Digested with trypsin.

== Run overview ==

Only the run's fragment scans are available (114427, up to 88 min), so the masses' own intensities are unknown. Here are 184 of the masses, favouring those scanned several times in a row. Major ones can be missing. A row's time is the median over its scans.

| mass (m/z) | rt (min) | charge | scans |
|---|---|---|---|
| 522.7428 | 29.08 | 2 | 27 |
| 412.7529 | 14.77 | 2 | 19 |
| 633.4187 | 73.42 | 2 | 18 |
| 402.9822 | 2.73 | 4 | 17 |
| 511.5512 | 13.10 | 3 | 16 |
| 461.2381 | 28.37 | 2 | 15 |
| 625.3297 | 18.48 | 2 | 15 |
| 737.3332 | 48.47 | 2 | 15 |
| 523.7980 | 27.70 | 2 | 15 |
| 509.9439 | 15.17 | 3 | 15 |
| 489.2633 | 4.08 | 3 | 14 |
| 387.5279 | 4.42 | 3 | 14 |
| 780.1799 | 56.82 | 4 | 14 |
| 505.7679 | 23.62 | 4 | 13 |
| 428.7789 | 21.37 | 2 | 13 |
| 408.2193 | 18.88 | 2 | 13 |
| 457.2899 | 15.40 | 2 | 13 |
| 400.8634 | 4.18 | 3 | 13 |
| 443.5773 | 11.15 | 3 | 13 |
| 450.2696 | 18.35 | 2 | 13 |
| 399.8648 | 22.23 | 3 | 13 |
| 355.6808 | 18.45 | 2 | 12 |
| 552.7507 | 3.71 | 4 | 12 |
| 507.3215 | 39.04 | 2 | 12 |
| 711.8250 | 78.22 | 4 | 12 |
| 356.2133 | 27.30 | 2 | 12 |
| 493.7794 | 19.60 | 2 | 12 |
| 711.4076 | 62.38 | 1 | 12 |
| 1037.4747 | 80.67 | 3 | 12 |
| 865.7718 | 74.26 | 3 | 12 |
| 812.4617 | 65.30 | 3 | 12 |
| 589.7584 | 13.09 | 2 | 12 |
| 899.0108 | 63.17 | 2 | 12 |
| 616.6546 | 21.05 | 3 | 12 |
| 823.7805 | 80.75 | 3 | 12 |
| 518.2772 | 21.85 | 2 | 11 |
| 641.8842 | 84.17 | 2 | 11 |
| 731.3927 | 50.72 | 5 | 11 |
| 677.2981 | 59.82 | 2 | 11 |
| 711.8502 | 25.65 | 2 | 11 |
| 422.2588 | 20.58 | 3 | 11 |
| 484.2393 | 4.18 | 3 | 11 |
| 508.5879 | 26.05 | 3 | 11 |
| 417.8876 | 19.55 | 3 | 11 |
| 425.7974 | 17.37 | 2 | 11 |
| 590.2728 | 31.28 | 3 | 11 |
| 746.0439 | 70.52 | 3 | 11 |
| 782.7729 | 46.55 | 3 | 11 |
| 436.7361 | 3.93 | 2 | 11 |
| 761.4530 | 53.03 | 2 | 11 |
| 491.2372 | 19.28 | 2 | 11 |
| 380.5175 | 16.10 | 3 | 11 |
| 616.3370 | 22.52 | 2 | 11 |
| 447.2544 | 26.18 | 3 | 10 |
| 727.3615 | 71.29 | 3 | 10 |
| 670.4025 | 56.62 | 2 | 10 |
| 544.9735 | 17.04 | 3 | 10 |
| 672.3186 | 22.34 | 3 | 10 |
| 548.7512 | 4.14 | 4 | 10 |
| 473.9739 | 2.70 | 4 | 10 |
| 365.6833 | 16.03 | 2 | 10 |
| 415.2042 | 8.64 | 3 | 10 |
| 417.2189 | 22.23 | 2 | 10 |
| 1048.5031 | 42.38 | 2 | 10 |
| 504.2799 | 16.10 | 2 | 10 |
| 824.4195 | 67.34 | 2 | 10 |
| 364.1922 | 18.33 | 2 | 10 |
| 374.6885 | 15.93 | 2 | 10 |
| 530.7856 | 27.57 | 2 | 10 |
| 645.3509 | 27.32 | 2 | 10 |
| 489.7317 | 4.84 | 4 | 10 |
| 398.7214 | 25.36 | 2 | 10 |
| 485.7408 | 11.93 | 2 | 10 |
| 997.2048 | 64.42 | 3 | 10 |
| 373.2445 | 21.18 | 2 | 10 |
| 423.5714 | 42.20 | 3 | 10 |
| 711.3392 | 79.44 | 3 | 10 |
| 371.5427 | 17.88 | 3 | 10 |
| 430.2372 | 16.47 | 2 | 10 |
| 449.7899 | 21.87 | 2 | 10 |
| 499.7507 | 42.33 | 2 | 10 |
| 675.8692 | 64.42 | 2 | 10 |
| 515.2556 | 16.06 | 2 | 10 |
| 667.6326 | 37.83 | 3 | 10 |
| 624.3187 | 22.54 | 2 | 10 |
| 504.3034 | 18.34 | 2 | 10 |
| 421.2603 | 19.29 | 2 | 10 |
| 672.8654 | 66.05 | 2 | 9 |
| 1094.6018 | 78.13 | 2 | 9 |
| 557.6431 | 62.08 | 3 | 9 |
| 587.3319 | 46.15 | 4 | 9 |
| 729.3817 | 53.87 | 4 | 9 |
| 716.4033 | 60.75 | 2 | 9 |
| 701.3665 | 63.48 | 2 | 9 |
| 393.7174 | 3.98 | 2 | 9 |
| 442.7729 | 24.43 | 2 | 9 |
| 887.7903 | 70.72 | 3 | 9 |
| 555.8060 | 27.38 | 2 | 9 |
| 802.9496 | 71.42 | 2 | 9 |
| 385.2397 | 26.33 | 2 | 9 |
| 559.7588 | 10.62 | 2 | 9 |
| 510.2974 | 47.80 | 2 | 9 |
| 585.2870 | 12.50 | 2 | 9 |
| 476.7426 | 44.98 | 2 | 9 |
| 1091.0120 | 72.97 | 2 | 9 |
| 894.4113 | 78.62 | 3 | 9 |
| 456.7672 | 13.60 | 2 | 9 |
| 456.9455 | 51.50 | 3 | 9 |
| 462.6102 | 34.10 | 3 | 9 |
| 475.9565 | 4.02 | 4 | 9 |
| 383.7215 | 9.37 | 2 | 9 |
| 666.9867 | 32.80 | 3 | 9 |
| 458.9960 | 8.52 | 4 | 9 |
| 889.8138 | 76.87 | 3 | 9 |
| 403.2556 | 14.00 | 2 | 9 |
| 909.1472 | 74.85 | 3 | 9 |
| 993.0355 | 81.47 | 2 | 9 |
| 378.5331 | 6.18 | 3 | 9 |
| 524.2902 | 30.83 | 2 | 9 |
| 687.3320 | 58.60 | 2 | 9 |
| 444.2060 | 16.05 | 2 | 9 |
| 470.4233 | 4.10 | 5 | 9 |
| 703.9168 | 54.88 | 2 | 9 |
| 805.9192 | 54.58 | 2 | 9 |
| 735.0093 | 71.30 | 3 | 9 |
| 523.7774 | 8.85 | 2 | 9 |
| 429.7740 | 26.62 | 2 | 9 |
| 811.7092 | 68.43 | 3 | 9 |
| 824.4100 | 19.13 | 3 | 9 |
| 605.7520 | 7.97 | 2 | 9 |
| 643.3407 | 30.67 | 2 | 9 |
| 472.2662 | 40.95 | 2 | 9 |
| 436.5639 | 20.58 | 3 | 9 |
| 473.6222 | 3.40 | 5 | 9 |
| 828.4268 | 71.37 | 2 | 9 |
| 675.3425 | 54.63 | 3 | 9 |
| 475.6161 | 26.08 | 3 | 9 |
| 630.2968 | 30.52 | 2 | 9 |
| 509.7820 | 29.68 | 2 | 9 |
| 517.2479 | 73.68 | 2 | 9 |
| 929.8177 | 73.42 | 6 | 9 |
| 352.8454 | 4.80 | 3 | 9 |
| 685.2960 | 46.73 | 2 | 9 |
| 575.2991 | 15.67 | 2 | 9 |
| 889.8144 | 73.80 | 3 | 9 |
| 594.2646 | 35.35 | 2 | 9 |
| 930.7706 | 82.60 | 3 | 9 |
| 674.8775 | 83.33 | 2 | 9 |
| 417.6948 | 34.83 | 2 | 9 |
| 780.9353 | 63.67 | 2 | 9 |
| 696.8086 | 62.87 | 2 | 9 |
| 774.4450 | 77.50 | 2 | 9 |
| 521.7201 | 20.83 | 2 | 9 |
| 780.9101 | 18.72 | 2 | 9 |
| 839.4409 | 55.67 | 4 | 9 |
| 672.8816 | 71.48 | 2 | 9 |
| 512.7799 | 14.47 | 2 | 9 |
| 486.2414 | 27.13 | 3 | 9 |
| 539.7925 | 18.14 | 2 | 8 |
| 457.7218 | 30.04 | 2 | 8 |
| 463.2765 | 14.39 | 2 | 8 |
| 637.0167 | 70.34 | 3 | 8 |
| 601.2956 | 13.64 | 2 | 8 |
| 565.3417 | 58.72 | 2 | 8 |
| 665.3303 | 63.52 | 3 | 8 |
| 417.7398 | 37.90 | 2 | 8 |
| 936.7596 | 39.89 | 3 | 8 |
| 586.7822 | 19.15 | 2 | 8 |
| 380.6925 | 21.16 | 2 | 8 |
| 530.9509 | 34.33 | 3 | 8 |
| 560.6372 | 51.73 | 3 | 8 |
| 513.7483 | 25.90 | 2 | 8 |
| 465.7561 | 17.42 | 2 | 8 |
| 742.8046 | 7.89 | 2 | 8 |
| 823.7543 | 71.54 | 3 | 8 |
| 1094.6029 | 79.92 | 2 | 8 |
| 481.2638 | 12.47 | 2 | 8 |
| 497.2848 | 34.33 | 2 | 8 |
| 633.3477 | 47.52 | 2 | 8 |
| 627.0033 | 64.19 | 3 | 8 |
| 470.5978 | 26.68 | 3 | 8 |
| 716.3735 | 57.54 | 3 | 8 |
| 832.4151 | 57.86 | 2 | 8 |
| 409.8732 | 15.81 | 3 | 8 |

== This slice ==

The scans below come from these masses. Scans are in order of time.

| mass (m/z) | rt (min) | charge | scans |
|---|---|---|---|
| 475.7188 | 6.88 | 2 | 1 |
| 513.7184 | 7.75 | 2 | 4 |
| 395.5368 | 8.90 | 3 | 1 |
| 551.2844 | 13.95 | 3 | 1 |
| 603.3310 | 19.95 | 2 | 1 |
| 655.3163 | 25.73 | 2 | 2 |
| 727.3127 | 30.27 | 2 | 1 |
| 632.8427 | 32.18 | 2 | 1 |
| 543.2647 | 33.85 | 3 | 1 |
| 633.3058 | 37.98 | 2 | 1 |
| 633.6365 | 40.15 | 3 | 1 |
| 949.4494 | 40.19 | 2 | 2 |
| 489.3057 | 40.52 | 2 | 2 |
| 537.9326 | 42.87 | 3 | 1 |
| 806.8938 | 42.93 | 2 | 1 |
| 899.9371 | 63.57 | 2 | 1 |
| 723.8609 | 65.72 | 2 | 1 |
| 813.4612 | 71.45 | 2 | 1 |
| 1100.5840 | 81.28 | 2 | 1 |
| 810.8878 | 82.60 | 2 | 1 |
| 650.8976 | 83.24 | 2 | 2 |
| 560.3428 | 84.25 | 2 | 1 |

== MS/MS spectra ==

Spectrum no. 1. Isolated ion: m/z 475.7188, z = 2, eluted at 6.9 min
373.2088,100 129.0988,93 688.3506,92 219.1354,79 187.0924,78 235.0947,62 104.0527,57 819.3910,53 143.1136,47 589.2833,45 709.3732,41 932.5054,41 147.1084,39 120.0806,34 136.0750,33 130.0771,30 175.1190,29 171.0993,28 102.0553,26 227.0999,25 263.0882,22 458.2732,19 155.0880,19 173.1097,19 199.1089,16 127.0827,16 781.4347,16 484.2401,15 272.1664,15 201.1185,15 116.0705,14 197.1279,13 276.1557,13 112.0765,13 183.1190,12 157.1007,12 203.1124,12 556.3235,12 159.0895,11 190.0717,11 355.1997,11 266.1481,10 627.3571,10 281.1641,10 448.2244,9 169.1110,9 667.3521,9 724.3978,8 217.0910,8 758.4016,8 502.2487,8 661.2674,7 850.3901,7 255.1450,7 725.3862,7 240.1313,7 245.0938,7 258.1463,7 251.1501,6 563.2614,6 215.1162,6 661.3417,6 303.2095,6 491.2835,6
First choice: MMVSEPEK
ID confidence: almost certain, 99%
What each peak is: 102.0553 [immonium E]; 104.0527 [immonium M]; 235.0947 [a2]; 258.1463 [y2-H2O]; 263.0882 [b2]; 276.1557 [y2]; 355.1997 [y3-H2O]; 373.2088 [y3]; 484.2401 [y4-H2O]; 502.2487 [y4]; 589.2833 [y5]; 688.3506 [y6]; 819.3910 [y7]

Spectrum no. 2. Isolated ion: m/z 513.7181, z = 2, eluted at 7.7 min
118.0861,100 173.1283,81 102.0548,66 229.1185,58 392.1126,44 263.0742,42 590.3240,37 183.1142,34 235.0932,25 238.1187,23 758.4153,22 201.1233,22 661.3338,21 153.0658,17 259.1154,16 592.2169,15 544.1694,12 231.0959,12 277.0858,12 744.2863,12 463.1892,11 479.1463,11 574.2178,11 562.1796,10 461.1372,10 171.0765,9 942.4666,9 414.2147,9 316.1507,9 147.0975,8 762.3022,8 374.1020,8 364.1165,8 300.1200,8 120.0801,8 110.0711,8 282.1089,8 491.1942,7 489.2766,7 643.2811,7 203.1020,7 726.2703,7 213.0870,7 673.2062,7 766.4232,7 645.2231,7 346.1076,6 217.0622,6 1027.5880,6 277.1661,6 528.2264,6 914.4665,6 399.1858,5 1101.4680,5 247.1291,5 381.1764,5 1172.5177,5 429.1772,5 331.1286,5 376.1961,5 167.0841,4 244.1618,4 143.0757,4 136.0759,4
First choice: TVDM(ox)ESTEV
ID confidence: almost certain, 99%
What each peak is: 102.0548 [immonium E]; 118.0861 [y1]; 173.1283 [a2]; 183.1142 [b2-H2O]; 201.1233 [b2]; 229.1185 [y2-H2O]; 247.1291 [y2]; 316.1507 [b3]; 346.1076 [M(ox)ES-H2O internal]; 364.1165 [M(ox)ES internal]; 374.1020 [DM(ox)E-H2O internal]; 392.1126 [DM(ox)E internal]; 399.1858 [b4-CH4SO]; 463.1892 [b4]; 479.1463 [DM(ox)ES internal]; 528.2264 [b5-CH4SO]; 574.2178 [b5-H2O]; 762.3022 [b7-H2O]

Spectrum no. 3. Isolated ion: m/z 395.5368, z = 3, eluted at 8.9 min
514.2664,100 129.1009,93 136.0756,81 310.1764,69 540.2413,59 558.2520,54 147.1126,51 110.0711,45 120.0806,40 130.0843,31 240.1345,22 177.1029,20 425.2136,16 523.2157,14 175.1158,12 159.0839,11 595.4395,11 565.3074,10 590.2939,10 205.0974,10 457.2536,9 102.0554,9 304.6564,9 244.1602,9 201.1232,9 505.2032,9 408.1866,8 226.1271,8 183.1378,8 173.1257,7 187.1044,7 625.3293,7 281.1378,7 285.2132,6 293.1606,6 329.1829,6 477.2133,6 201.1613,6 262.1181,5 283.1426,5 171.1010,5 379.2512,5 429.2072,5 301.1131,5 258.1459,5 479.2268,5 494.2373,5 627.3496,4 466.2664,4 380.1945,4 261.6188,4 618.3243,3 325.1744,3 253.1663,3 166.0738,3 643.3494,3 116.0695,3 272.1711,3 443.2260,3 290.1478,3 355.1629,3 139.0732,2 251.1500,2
First choice: EKANDIGFYK
ID confidence: almost certain, 99%
What each peak is: 102.0554 [a1]; 120.0806 [immonium F]; 129.1009 [y1-H2O]; 130.0843 [y1-NH3]; 136.0756 [immonium Y]; 147.1126 [y1]; 177.1029 [GF-CO internal]; 205.0974 [GF internal]; 240.1345 [b2-H2O]; 258.1459 [b2]; 301.1131 [AND internal]; 310.1764 [y2]; 329.1829 [b3]; 425.2136 [b4-H2O]; 429.2072 [b8-H2O^2]; 443.2260 [b4]; 514.2664 [y4]; 540.2413 [b5-H2O]; 558.2520 [b5]; 627.3496 [y5]

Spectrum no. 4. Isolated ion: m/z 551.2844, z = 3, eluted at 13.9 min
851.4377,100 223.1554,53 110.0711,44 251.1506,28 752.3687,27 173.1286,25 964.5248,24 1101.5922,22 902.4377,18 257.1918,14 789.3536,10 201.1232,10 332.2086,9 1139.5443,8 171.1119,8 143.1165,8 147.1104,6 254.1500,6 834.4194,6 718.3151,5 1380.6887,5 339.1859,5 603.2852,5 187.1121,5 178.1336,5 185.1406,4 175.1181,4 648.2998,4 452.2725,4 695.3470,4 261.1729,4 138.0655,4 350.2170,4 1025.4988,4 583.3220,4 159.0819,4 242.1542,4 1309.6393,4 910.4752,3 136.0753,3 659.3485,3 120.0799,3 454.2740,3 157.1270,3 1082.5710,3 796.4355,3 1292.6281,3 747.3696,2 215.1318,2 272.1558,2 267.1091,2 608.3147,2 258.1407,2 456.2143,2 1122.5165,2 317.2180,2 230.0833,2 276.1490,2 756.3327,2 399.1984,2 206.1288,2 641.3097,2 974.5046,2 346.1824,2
First choice: ASIAGLNDNNVEHVAK
ID confidence: almost certain, 99%
What each peak is: 110.0711 [immonium H]; 147.1104 [y1]; 201.1232 [y2-NH3]; 254.1500 [b3-H2O]; 272.1558 [b3]; 317.2180 [y3]; 454.2740 [y4]; 583.3220 [y5]; 796.4355 [y7]; 910.4752 [y8]; 1025.4988 [y9]; 1122.5165 [y10-NH3]; 1139.5443 [y10]; 1292.6281 [y12-NH3]; 1309.6393 [y12]; 1380.6887 [y13]
Apparently also in the isolation window: TVLADFGHDK (2+, m/z 551.78): 399.1984 [y3]; 603.2852 [y5]; 718.3151 [y6]; 789.3536 [y7]; 902.4377 [y8]

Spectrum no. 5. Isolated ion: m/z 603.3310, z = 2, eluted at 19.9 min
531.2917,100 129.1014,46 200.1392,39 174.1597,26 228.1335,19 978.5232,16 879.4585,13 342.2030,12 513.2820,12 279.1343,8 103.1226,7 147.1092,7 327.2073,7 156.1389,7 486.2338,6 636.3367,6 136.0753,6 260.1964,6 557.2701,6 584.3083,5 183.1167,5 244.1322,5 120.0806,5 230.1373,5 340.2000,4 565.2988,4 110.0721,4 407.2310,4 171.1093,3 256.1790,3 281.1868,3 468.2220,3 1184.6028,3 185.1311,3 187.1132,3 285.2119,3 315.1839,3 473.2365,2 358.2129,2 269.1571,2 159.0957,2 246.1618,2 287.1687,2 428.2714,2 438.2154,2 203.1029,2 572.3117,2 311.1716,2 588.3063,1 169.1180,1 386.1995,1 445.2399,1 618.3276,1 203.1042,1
First choice: NIVSGVAGTKPY
ID confidence: almost certain, 99%
What each peak is: 136.0753 [immonium Y]; 200.1392 [a2]; 228.1335 [b2]; 279.1343 [y2]; 327.2073 [b3]; 407.2310 [y3]; 565.2988 [y5]; 618.3276 [y6-H2O]; 636.3367 [y6]; 879.4585 [y9]; 978.5232 [y10]

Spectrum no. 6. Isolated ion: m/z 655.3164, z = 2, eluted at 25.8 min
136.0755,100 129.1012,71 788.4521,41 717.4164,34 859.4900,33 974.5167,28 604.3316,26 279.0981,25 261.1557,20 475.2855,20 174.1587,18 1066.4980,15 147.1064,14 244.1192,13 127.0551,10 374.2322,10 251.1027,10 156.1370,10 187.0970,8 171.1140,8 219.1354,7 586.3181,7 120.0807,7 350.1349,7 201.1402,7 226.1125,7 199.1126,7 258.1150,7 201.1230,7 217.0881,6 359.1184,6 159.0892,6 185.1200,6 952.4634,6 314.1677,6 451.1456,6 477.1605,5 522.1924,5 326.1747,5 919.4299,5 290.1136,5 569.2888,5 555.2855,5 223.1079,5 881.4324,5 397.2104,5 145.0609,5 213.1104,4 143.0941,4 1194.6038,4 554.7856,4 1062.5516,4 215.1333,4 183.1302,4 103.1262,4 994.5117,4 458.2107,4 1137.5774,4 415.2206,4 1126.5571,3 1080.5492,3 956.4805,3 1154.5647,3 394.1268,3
First choice: GDYDAAIETLNK
ID confidence: almost certain, 99%
What each peak is: 129.1012 [y1-H2O]; 136.0755 [immonium Y]; 145.0609 [a2]; 251.1027 [DY-CO internal]; 261.1557 [y2]; 279.0981 [DY internal]; 350.1349 [YDA internal]; 394.1268 [DYD internal]; 415.2206 [AIET internal]; 451.1456 [b4]; 475.2855 [y4]; 569.2888 [y10^2]; 586.3181 [y5-H2O]; 604.3316 [y5]; 717.4164 [y6]; 788.4521 [y7]; 859.4900 [y8]; 974.5167 [y9]; 1137.5774 [y10]

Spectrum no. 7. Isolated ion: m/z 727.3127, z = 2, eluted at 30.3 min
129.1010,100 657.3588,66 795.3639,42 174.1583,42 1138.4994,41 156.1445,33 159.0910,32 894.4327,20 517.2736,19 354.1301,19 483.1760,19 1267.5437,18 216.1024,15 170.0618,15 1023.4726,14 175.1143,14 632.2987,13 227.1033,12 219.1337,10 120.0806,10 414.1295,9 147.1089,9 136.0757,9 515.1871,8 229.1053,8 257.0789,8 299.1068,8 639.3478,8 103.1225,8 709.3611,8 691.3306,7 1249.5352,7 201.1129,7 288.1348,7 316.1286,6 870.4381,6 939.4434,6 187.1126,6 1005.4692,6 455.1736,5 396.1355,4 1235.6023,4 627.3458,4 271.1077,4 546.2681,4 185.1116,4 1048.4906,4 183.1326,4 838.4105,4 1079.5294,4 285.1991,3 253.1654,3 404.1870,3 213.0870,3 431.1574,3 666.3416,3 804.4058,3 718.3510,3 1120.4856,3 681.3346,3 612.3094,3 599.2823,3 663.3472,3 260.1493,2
First choice: WEDEVYDLNDR
ID confidence: almost certain, 99%
What each peak is: 136.0757 [immonium Y]; 159.0910 [immonium W]; 288.1348 [a2]; 316.1286 [b2]; 404.1870 [y3]; 431.1574 [b3]; 517.2736 [y4]; 632.2987 [y5]; 795.3639 [y6]; 894.4327 [y7]; 1005.4692 [y8-H2O]; 1023.4726 [y8]; 1120.4856 [y9-H2O]; 1138.4994 [y9]; 1249.5352 [y10-H2O]; 1267.5437 [y10]

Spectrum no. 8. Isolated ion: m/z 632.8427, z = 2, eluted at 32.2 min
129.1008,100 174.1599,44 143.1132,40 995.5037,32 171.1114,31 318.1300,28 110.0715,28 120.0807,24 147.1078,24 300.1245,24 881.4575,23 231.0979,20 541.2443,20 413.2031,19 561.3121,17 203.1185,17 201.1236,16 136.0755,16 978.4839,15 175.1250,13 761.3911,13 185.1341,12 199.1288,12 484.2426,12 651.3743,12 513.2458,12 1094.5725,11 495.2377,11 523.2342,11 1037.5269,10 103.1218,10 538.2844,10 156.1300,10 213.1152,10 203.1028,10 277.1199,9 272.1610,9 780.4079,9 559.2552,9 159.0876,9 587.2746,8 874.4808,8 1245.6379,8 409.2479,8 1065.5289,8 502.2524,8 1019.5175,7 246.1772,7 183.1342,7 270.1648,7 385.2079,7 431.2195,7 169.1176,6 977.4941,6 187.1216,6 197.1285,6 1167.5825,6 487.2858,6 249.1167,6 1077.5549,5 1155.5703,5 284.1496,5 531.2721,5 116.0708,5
First choice: GLVNTEIEYVK
ID confidence: almost certain, 99%
What each peak is: 129.1008 [y1-H2O]; 136.0755 [immonium Y]; 171.1114 [b2]; 246.1772 [y2]; 409.2479 [y3]; 538.2844 [y4]; 651.3743 [y5]; 780.4079 [y6]; 881.4575 [y7]; 977.4941 [y8-H2O]; 978.4839 [y8-NH3]; 995.5037 [y8]; 1019.5175 [b9]; 1077.5549 [y9-NH3]; 1094.5725 [y9]

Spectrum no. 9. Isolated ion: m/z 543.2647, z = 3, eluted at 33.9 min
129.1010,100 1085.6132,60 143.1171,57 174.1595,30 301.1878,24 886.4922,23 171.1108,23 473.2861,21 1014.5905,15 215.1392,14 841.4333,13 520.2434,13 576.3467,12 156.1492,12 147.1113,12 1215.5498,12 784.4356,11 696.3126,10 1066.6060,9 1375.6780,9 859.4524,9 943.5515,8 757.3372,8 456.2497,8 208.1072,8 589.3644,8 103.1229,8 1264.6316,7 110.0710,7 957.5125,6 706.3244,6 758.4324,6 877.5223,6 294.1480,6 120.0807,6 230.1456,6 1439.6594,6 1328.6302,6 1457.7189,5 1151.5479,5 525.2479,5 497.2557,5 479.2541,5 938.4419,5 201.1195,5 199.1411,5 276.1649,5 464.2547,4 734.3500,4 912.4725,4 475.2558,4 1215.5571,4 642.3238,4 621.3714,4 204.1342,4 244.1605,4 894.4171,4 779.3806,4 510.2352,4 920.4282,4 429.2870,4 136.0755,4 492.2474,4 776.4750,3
First choice: AVEIGSLDHWPEM(ox)K
ID confidence: almost certain, 99%
What each peak is: 110.0710 [immonium H]; 129.1010 [y1-H2O]; 143.1171 [a2]; 147.1113 [y1]; 171.1108 [b2]; 294.1480 [y2]; 520.2434 [y4]; 642.3238 [y5-CH4SO]; 706.3244 [y5]; 779.3806 [y6-CH4SO]; 1151.5479 [y10-CH4SO]; 1215.5498 [y10]; 1264.6316 [y11-CH4SO]; 1328.6302 [y11]; 1439.6594 [y12-H2O]

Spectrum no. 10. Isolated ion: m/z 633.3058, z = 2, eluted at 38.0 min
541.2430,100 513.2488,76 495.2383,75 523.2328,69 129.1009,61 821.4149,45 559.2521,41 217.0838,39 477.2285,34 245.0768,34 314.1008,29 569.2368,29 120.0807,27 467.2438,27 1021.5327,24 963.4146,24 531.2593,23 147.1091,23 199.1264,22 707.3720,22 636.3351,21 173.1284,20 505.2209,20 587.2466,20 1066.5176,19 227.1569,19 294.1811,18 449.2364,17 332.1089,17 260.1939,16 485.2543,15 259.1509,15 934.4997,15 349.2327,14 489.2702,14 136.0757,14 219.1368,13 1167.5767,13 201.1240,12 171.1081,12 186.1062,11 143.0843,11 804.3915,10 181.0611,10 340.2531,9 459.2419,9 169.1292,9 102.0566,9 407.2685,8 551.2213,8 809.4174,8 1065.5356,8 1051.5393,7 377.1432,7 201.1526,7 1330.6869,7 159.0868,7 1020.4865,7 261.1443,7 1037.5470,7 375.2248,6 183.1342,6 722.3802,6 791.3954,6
First choice: DESLNAFNDLK
ID confidence: almost certain, 99%
What each peak is: 102.0566 [immonium E]; 120.0807 [immonium F]; 129.1009 [y1-H2O]; 217.0838 [a2]; 245.0768 [b2]; 260.1939 [y2]; 314.1008 [b3-H2O]; 332.1089 [b3]; 375.2248 [y3]; 377.1432 [FND internal]; 459.2419 [y8-NH3^2]; 489.2702 [y4]; 636.3351 [y5]; 707.3720 [y6]; 804.3915 [y7-NH3]; 821.4149 [y7]; 934.4997 [y8]; 1021.5327 [y9]

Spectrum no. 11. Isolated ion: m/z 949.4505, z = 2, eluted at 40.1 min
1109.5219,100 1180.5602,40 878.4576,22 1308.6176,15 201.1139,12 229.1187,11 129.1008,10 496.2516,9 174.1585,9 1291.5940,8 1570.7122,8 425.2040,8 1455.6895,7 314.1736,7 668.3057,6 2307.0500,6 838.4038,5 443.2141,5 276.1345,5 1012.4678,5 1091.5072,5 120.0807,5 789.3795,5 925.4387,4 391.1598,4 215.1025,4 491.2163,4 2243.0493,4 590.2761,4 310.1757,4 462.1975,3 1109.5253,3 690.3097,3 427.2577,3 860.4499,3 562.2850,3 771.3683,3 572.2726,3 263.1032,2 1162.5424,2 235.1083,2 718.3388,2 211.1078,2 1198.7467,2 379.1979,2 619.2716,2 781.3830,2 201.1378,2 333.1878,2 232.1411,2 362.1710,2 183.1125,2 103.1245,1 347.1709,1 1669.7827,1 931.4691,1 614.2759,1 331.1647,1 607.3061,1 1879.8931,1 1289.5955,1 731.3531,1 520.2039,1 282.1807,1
First choice: EVVDFQAPSSGLGDYTGR
ID confidence: almost certain, 99%
What each peak is: 120.0807 [immonium F]; 211.1078 [b2-H2O]; 215.1025 [VD internal]; 229.1187 [b2]; 232.1411 [y2]; 235.1083 [DF-CO internal]; 263.1032 [DF internal]; 276.1345 [FQ internal]; 310.1757 [b3-H2O]; 314.1736 [VVD internal]; 333.1878 [y3]; 347.1709 [FQA internal]; 362.1710 [VDF internal]; 391.1598 [DFQ internal]; 425.2040 [b4-H2O]; 443.2141 [b4]; 462.1975 [DFQA internal]; 496.2516 [y4]; 562.2850 [a5]; 572.2726 [b5-H2O]; 590.2761 [b5]; 668.3057 [y6]; 718.3388 [b6]; 771.3683 [b7-H2O]; 781.3830 [y7]; 789.3795 [b7]; 838.4038 [y8]; 925.4387 [y9]; 1012.4678 [y10]; 1091.5072 [y11-H2O]; 1109.5219 [y11]; 1162.5424 [y12-H2O]; 1180.5602 [y12]; 1291.5940 [y13-NH3]; 1308.6176 [y13]; 1455.6895 [y14]; 1570.7122 [y15]; 1669.7827 [y16]

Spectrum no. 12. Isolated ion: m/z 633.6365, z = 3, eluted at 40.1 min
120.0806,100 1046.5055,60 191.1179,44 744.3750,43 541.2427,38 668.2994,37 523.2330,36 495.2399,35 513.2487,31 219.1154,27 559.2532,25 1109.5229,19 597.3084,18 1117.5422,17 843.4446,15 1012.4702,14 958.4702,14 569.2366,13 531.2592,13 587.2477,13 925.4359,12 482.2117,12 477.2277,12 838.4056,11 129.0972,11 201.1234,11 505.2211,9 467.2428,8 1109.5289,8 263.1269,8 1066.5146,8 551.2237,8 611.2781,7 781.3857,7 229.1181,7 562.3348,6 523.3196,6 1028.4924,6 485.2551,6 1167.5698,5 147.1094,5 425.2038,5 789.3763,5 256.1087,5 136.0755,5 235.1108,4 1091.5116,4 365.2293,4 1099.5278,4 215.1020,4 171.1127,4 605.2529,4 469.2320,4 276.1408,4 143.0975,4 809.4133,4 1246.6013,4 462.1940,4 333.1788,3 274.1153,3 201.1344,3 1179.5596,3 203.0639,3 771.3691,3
First choice: EVVDFQAPSSGLGDYTGR isolated at M+1
ID confidence: highly likely, 90%
What each peak is: 120.0806 [immonium F]; 136.0755 [immonium Y]; 201.1234 [a2]; 229.1181 [b2]; 425.2038 [b4-H2O]; 611.2781 [y5]; 668.2994 [y6]; 771.3691 [b7-H2O]; 781.3857 [y7]; 789.3763 [b7]; 838.4056 [y8]; 925.4359 [y9]; 1012.4702 [y10]; 1091.5116 [y11-H2O]; 1109.5229 [y11]

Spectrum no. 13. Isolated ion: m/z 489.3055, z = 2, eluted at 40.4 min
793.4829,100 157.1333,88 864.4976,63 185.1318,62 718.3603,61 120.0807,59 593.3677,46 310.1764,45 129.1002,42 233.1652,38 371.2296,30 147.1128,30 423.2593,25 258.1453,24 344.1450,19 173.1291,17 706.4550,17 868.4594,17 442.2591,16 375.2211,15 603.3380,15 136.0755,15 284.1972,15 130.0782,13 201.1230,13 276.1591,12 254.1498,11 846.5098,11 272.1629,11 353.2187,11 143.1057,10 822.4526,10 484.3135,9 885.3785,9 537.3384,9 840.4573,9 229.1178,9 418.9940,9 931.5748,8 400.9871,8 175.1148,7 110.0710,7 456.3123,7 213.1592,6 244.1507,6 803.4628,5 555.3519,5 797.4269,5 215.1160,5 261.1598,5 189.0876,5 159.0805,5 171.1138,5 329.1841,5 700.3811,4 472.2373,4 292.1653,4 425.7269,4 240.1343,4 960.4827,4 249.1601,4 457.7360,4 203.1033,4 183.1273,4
First choice: LASLGLIYK
ID confidence: almost certain, 99%
What each peak is: 136.0755 [immonium Y]; 147.1128 [y1]; 157.1333 [a2]; 171.1138 [LG internal]; 173.1291 [SL-CO internal]; 185.1318 [b2]; 201.1230 [SL internal]; 240.1343 [SLG-H2O internal]; 254.1498 [b3-H2O]; 258.1453 [SLG internal]; 272.1629 [b3]; 284.1972 [LGL internal]; 292.1653 [y2-H2O]; 310.1764 [y2]; 329.1841 [ASLG internal]; 371.2296 [SLGL internal]; 423.2593 [y3]; 442.2591 [b5]; 537.3384 [b6-H2O]; 555.3519 [b6]; 593.3677 [y5]; 706.4550 [y6]; 793.4829 [y7]; 846.5098 [y8-H2O]

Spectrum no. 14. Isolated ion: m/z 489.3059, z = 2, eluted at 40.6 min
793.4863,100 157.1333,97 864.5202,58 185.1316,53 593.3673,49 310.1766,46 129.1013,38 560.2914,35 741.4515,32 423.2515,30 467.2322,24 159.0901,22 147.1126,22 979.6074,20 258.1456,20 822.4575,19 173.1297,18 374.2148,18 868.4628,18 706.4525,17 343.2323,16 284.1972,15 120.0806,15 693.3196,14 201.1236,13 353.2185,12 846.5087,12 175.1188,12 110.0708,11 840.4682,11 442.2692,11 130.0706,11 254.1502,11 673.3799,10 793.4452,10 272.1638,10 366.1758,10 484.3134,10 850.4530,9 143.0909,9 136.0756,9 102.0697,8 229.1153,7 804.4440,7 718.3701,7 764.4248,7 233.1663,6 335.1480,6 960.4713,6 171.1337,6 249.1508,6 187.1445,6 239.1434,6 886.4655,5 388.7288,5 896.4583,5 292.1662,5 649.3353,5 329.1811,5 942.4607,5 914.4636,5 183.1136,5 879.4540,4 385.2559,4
The same precursor as scan 13 and at about the same time. Shared peaks include scan 13's b2, b3, b5, y1, y2, y5, y6 and y7.
First choice: LASLGLIYK
ID confidence: almost certain, 99%
What each peak is: 129.1013 [y1-H2O]; 136.0756 [immonium Y]; 147.1126 [y1]; 157.1333 [a2]; 173.1297 [SL-CO internal]; 183.1136 [SL-H2O internal]; 185.1316 [b2]; 201.1236 [SL internal]; 254.1502 [b3-H2O]; 258.1456 [SLG internal]; 272.1638 [b3]; 284.1972 [LGL internal]; 292.1662 [y2-H2O]; 310.1766 [y2]; 329.1811 [ASLG internal]; 388.7288 [y7-NH3^2]; 442.2692 [b5]; 593.3673 [y5]; 706.4525 [y6]; 793.4863 [y7]; 846.5087 [y8-H2O]; 864.5202 [y8]

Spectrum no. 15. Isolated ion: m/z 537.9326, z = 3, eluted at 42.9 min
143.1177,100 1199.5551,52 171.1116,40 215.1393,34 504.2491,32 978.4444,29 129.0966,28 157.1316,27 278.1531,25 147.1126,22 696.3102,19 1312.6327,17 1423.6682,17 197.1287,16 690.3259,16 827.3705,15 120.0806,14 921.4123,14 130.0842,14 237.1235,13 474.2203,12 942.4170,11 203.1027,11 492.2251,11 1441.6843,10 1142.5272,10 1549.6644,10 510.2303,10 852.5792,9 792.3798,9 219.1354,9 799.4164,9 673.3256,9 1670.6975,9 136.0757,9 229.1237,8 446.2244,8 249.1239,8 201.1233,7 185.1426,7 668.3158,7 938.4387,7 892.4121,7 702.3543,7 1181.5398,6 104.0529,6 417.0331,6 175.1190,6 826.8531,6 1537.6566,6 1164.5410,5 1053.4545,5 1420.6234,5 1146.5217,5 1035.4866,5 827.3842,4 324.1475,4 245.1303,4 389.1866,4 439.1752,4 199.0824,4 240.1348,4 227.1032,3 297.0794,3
Compared with scan 9, this peptide measures about 16.00 Da lighter. Recurring here: that scan's b2 and y1. Shifted by that mass: that scan's y2 to 278.1531, y4 to 504.2491, y5 to 690.3259, y10 to 1199.5551, y11 to 1312.6327.
First choice: AVEIGSLDHWPEMK
ID confidence: almost certain, 99%
What each peak is: 104.0529 [immonium M]; 130.0842 [y1-NH3]; 143.1177 [a2]; 147.1126 [y1]; 171.1116 [b2]; 201.1233 [SL internal]; 227.1032 [PE internal]; 278.1531 [y2]; 324.1475 [HW internal]; 389.1866 [y3-H2O]; 439.1752 [DHW internal]; 504.2491 [y4]; 690.3259 [y5]; 827.3842 [y6]; 942.4170 [y7]; 1142.5272 [y9]; 1181.5398 [y10-H2O]; 1199.5551 [y10]; 1312.6327 [y11]; 1423.6682 [y12-H2O]; 1441.6843 [y12]

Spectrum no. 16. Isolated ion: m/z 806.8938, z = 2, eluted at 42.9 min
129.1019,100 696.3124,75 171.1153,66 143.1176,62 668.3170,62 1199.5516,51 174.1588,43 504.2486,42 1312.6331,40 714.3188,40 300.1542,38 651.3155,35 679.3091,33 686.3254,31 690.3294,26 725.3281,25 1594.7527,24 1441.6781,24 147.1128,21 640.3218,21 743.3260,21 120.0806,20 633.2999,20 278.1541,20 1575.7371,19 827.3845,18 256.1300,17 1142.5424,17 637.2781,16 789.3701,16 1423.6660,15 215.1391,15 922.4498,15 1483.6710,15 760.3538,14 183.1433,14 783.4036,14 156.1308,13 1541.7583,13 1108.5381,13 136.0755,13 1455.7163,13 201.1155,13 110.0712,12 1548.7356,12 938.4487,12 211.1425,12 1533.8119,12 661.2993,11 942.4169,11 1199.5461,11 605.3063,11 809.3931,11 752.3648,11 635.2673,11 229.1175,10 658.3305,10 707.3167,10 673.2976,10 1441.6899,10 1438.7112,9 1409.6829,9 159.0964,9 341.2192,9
First choice: AVEIGSLDHWPEMK isolated at M+1
ID confidence: almost certain, 99%
What each peak is: 110.0712 [immonium H]; 129.1019 [y1-H2O]; 143.1176 [a2]; 147.1128 [y1]; 171.1153 [b2]; 278.1541 [y2]; 300.1542 [b3]; 504.2486 [y4]; 673.2976 [y5-NH3]; 690.3294 [y5]; 827.3845 [y6]; 922.4498 [b9]; 942.4169 [y7]; 1108.5381 [b10]; 1142.5424 [y9]; 1199.5516 [y10]; 1312.6331 [y11]; 1423.6660 [y12-H2O]; 1441.6781 [y12]

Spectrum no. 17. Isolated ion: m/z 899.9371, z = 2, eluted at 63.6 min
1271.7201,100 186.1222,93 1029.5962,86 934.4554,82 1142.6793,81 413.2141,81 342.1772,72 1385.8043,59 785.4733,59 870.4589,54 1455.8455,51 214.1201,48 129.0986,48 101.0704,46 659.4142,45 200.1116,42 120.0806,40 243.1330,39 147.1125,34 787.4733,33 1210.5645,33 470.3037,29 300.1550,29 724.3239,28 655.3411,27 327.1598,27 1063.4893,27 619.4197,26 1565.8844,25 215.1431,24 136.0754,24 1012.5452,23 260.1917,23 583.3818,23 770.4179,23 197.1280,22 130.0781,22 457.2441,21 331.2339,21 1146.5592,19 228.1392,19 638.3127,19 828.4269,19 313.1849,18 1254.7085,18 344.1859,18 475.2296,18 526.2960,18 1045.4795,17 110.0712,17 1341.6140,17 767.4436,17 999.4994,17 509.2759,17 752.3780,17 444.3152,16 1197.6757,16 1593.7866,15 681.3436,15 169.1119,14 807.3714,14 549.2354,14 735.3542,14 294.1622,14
First choice: LTLEMFEPISDDIM(ox)K isolated at M+1
ID confidence: almost certain, 98%
What each peak is: 120.0806 [immonium F]; 147.1125 [y1]; 197.1280 [b2-H2O]; 215.1431 [b2]; 724.3239 [y6]; 870.4589 [y8-CH4SO]; 934.4554 [y8]; 999.4994 [y9-CH4SO]; 1045.4795 [y9-H2O]; 1063.4893 [y9]; 1210.5645 [y10]; 1341.6140 [y11]

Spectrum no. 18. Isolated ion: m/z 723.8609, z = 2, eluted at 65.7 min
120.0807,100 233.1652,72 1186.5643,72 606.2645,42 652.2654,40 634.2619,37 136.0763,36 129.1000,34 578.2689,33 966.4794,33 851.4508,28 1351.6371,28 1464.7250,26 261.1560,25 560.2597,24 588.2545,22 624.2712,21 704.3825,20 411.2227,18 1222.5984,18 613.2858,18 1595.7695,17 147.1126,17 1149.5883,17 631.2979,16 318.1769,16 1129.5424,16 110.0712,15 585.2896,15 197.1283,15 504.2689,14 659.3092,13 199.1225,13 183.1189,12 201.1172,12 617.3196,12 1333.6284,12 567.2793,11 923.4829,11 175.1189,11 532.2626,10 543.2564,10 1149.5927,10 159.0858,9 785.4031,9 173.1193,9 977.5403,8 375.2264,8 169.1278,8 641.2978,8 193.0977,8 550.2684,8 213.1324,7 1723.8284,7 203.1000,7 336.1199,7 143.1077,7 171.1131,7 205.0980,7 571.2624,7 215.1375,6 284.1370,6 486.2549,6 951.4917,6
First choice: LFGYDFSIEDLK
ID confidence: almost certain, 99%
What each peak is: 120.0807 [immonium F]; 136.0763 [immonium Y]; 147.1126 [y1]; 205.0980 [FG internal]; 233.1652 [a2]; 261.1560 [b2]; 318.1769 [b3]; 336.1199 [GYD internal]; 375.2264 [y3]; 486.2549 [y4-H2O]; 504.2689 [y4]; 704.3825 [y6]; 851.4508 [y7]; 966.4794 [y8]; 1129.5424 [y9]; 1186.5643 [y10]; 1333.6284 [y11]

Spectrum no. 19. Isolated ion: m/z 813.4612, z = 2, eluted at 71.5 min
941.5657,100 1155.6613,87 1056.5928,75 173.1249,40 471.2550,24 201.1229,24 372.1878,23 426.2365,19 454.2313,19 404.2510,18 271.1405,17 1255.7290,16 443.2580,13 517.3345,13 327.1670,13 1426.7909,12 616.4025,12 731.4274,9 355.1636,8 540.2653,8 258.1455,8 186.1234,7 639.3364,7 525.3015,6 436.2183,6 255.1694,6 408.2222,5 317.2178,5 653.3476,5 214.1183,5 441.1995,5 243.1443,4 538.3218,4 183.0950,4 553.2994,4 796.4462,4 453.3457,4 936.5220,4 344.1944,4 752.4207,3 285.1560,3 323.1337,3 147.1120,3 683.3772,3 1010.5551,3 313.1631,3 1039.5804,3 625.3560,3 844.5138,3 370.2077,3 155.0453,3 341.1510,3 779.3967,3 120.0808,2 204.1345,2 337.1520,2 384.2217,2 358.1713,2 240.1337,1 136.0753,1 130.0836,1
First choice: SLGNVVDPLDVISGIK
ID confidence: almost certain, 98%
What each peak is: 147.1120 [y1]; 186.1234 [NV-CO internal]; 201.1229 [b2]; 214.1183 [NV internal]; 240.1337 [b3-H2O]; 258.1455 [b3]; 271.1405 [GNV internal]; 285.1560 [LGN internal]; 317.2178 [y3]; 344.1944 [a4]; 355.1636 [b4-NH3]; 370.2077 [GNVV internal]; 372.1878 [b4]; 384.2217 [LGNV internal]; 404.2510 [y4]; 441.1995 [DPLD internal]; 443.2580 [a5]; 454.2313 [b5-NH3]; 471.2550 [b5]; 517.3345 [y5]; 538.3218 [PLDVI internal]; 553.2994 [b6-NH3]; 616.4025 [y6]; 625.3560 [PLDVIS internal]; 731.4274 [y7]; 844.5138 [y8]; 941.5657 [y9]; 1056.5928 [y10]; 1155.6613 [y11]

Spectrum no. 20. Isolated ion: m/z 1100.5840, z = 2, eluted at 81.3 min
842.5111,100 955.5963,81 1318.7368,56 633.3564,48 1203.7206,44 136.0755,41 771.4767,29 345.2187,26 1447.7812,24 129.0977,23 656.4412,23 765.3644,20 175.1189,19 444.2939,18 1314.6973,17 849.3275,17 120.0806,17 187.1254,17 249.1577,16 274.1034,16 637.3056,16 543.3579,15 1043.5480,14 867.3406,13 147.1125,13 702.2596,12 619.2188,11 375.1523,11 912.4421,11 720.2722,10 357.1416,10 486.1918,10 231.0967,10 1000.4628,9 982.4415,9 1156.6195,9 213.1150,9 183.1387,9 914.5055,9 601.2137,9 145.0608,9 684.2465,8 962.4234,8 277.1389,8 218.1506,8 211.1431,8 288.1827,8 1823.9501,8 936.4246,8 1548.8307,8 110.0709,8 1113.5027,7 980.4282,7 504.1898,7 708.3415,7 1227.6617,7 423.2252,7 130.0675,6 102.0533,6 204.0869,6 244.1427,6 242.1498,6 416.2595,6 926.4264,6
First choice: IQSAQVRMELEELPSEAIR isolated at M+1
ID confidence: about even, 50%
What each peak is: 175.1189 [y1]; 242.1498 [b2]; 912.4421 [b16-NH3^2]; 914.5055 [b8]; 1043.5480 [b9]; 1156.6195 [b10]

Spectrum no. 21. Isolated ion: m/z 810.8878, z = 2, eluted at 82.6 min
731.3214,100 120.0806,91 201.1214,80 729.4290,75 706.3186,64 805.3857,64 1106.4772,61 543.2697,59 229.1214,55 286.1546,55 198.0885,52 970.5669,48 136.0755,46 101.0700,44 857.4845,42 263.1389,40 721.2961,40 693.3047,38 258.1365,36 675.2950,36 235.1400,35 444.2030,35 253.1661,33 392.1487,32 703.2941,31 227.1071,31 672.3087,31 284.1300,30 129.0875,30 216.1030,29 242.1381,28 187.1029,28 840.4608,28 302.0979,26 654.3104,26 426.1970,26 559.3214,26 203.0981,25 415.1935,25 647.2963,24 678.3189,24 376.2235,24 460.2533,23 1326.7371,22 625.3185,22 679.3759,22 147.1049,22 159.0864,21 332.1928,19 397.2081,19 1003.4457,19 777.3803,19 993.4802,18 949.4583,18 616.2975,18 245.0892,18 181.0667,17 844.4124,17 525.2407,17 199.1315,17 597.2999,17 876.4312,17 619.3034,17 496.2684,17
First choice: DLTNVEPELFEDLS
ID confidence: highly likely, 90%
What each peak is: 120.0806 [immonium F]; 201.1214 [a2]; 229.1214 [b2]; 426.1970 [b4-H2O]; 444.2030 [b4]; 543.2697 [b5]; 654.3104 [b6-H2O]; 672.3087 [b6]; 949.4583 [y8]; 993.4802 [b9-H2O]

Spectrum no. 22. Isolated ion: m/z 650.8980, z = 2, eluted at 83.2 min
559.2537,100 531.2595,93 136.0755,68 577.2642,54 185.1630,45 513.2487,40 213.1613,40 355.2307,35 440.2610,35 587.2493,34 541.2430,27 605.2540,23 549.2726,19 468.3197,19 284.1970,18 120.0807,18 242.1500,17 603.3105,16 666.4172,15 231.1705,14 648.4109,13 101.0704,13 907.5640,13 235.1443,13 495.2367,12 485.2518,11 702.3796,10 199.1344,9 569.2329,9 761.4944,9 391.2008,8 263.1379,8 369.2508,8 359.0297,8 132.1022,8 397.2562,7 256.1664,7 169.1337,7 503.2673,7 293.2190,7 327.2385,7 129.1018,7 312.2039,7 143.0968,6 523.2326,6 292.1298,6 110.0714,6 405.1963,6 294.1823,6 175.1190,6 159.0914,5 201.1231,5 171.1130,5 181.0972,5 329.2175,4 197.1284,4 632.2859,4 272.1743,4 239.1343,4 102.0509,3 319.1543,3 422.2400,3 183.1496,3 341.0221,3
First choice: IVAALPTIQYVL
ID confidence: almost certain, 99%
What each peak is: 101.0704 [immonium Q]; 132.1022 [y1]; 136.0755 [immonium Y]; 185.1630 [a2]; 213.1613 [b2]; 231.1705 [y2]; 242.1500 [VAA internal]; 256.1664 [AAL internal]; 284.1970 [b3]; 327.2385 [a4]; 355.2307 [b4]; 391.2008 [QYV internal]; 468.3197 [b5]; 603.3105 [PTIQY internal]; 648.4109 [b7-H2O]; 666.4172 [b7]; 702.3796 [PTIQYV internal]; 761.4944 [b8-H2O]; 907.5640 [b9]

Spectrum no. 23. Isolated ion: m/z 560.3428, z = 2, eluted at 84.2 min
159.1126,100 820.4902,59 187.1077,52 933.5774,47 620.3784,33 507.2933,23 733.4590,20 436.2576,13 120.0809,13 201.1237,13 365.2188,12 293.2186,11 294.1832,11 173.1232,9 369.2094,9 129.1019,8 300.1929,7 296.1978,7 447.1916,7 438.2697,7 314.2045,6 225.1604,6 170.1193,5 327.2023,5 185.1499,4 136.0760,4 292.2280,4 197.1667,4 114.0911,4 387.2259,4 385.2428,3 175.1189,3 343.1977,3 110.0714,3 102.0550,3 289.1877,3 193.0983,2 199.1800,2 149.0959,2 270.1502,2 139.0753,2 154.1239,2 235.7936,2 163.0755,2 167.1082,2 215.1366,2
First choice: SVLSILAAAFK
ID confidence: almost certain, 99%
What each peak is: 120.0809 [immonium F]; 129.1019 [y1-H2O]; 159.1126 [a2]; 187.1077 [b2]; 201.1237 [LS internal]; 294.1832 [y2]; 300.1929 [b3]; 327.2023 [LAAA internal]; 365.2188 [y3]; 369.2094 [b4-H2O]; 385.2428 [SILA internal]; 387.2259 [b4]; 436.2576 [y4]; 507.2933 [y5]; 620.3784 [y6]; 733.4590 [y7]; 820.4902 [y8]; 933.5774 [y9]

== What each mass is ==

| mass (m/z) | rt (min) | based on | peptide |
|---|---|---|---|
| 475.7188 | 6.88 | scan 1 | MMVSEPEK |
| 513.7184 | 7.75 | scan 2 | TVDM(ox)ESTEV |
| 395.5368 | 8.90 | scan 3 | EKANDIGFYK |
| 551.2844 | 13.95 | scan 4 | ASIAGLNDNNVEHVAK |
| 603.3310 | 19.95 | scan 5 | NIVSGVAGTKPY |
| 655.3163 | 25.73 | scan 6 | GDYDAAIETLNK |
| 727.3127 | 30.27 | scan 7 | WEDEVYDLNDR |
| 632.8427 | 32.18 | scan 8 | GLVNTEIEYVK |
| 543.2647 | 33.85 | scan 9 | AVEIGSLDHWPEM(ox)K |
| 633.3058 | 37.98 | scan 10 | DESLNAFNDLK |
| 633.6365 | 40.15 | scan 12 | EVVDFQAPSSGLGDYTGR isolated at M+1 |
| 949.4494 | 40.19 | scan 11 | EVVDFQAPSSGLGDYTGR |
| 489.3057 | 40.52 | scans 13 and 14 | LASLGLIYK |
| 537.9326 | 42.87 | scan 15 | AVEIGSLDHWPEMK |
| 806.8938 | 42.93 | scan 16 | AVEIGSLDHWPEMK isolated at M+1 |
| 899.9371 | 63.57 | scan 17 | LTLEMFEPISDDIM(ox)K isolated at M+1 |
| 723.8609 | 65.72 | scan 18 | LFGYDFSIEDLK |
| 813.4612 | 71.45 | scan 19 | SLGNVVDPLDVISGIK |
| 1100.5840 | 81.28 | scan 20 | IQSAQVRMELEELPSEAIR isolated at M+1 (only a guess) |
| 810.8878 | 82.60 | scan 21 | DLTNVEPELFEDLS |
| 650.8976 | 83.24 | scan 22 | IVAALPTIQYVL |
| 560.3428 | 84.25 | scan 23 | SVLSILAAAFK |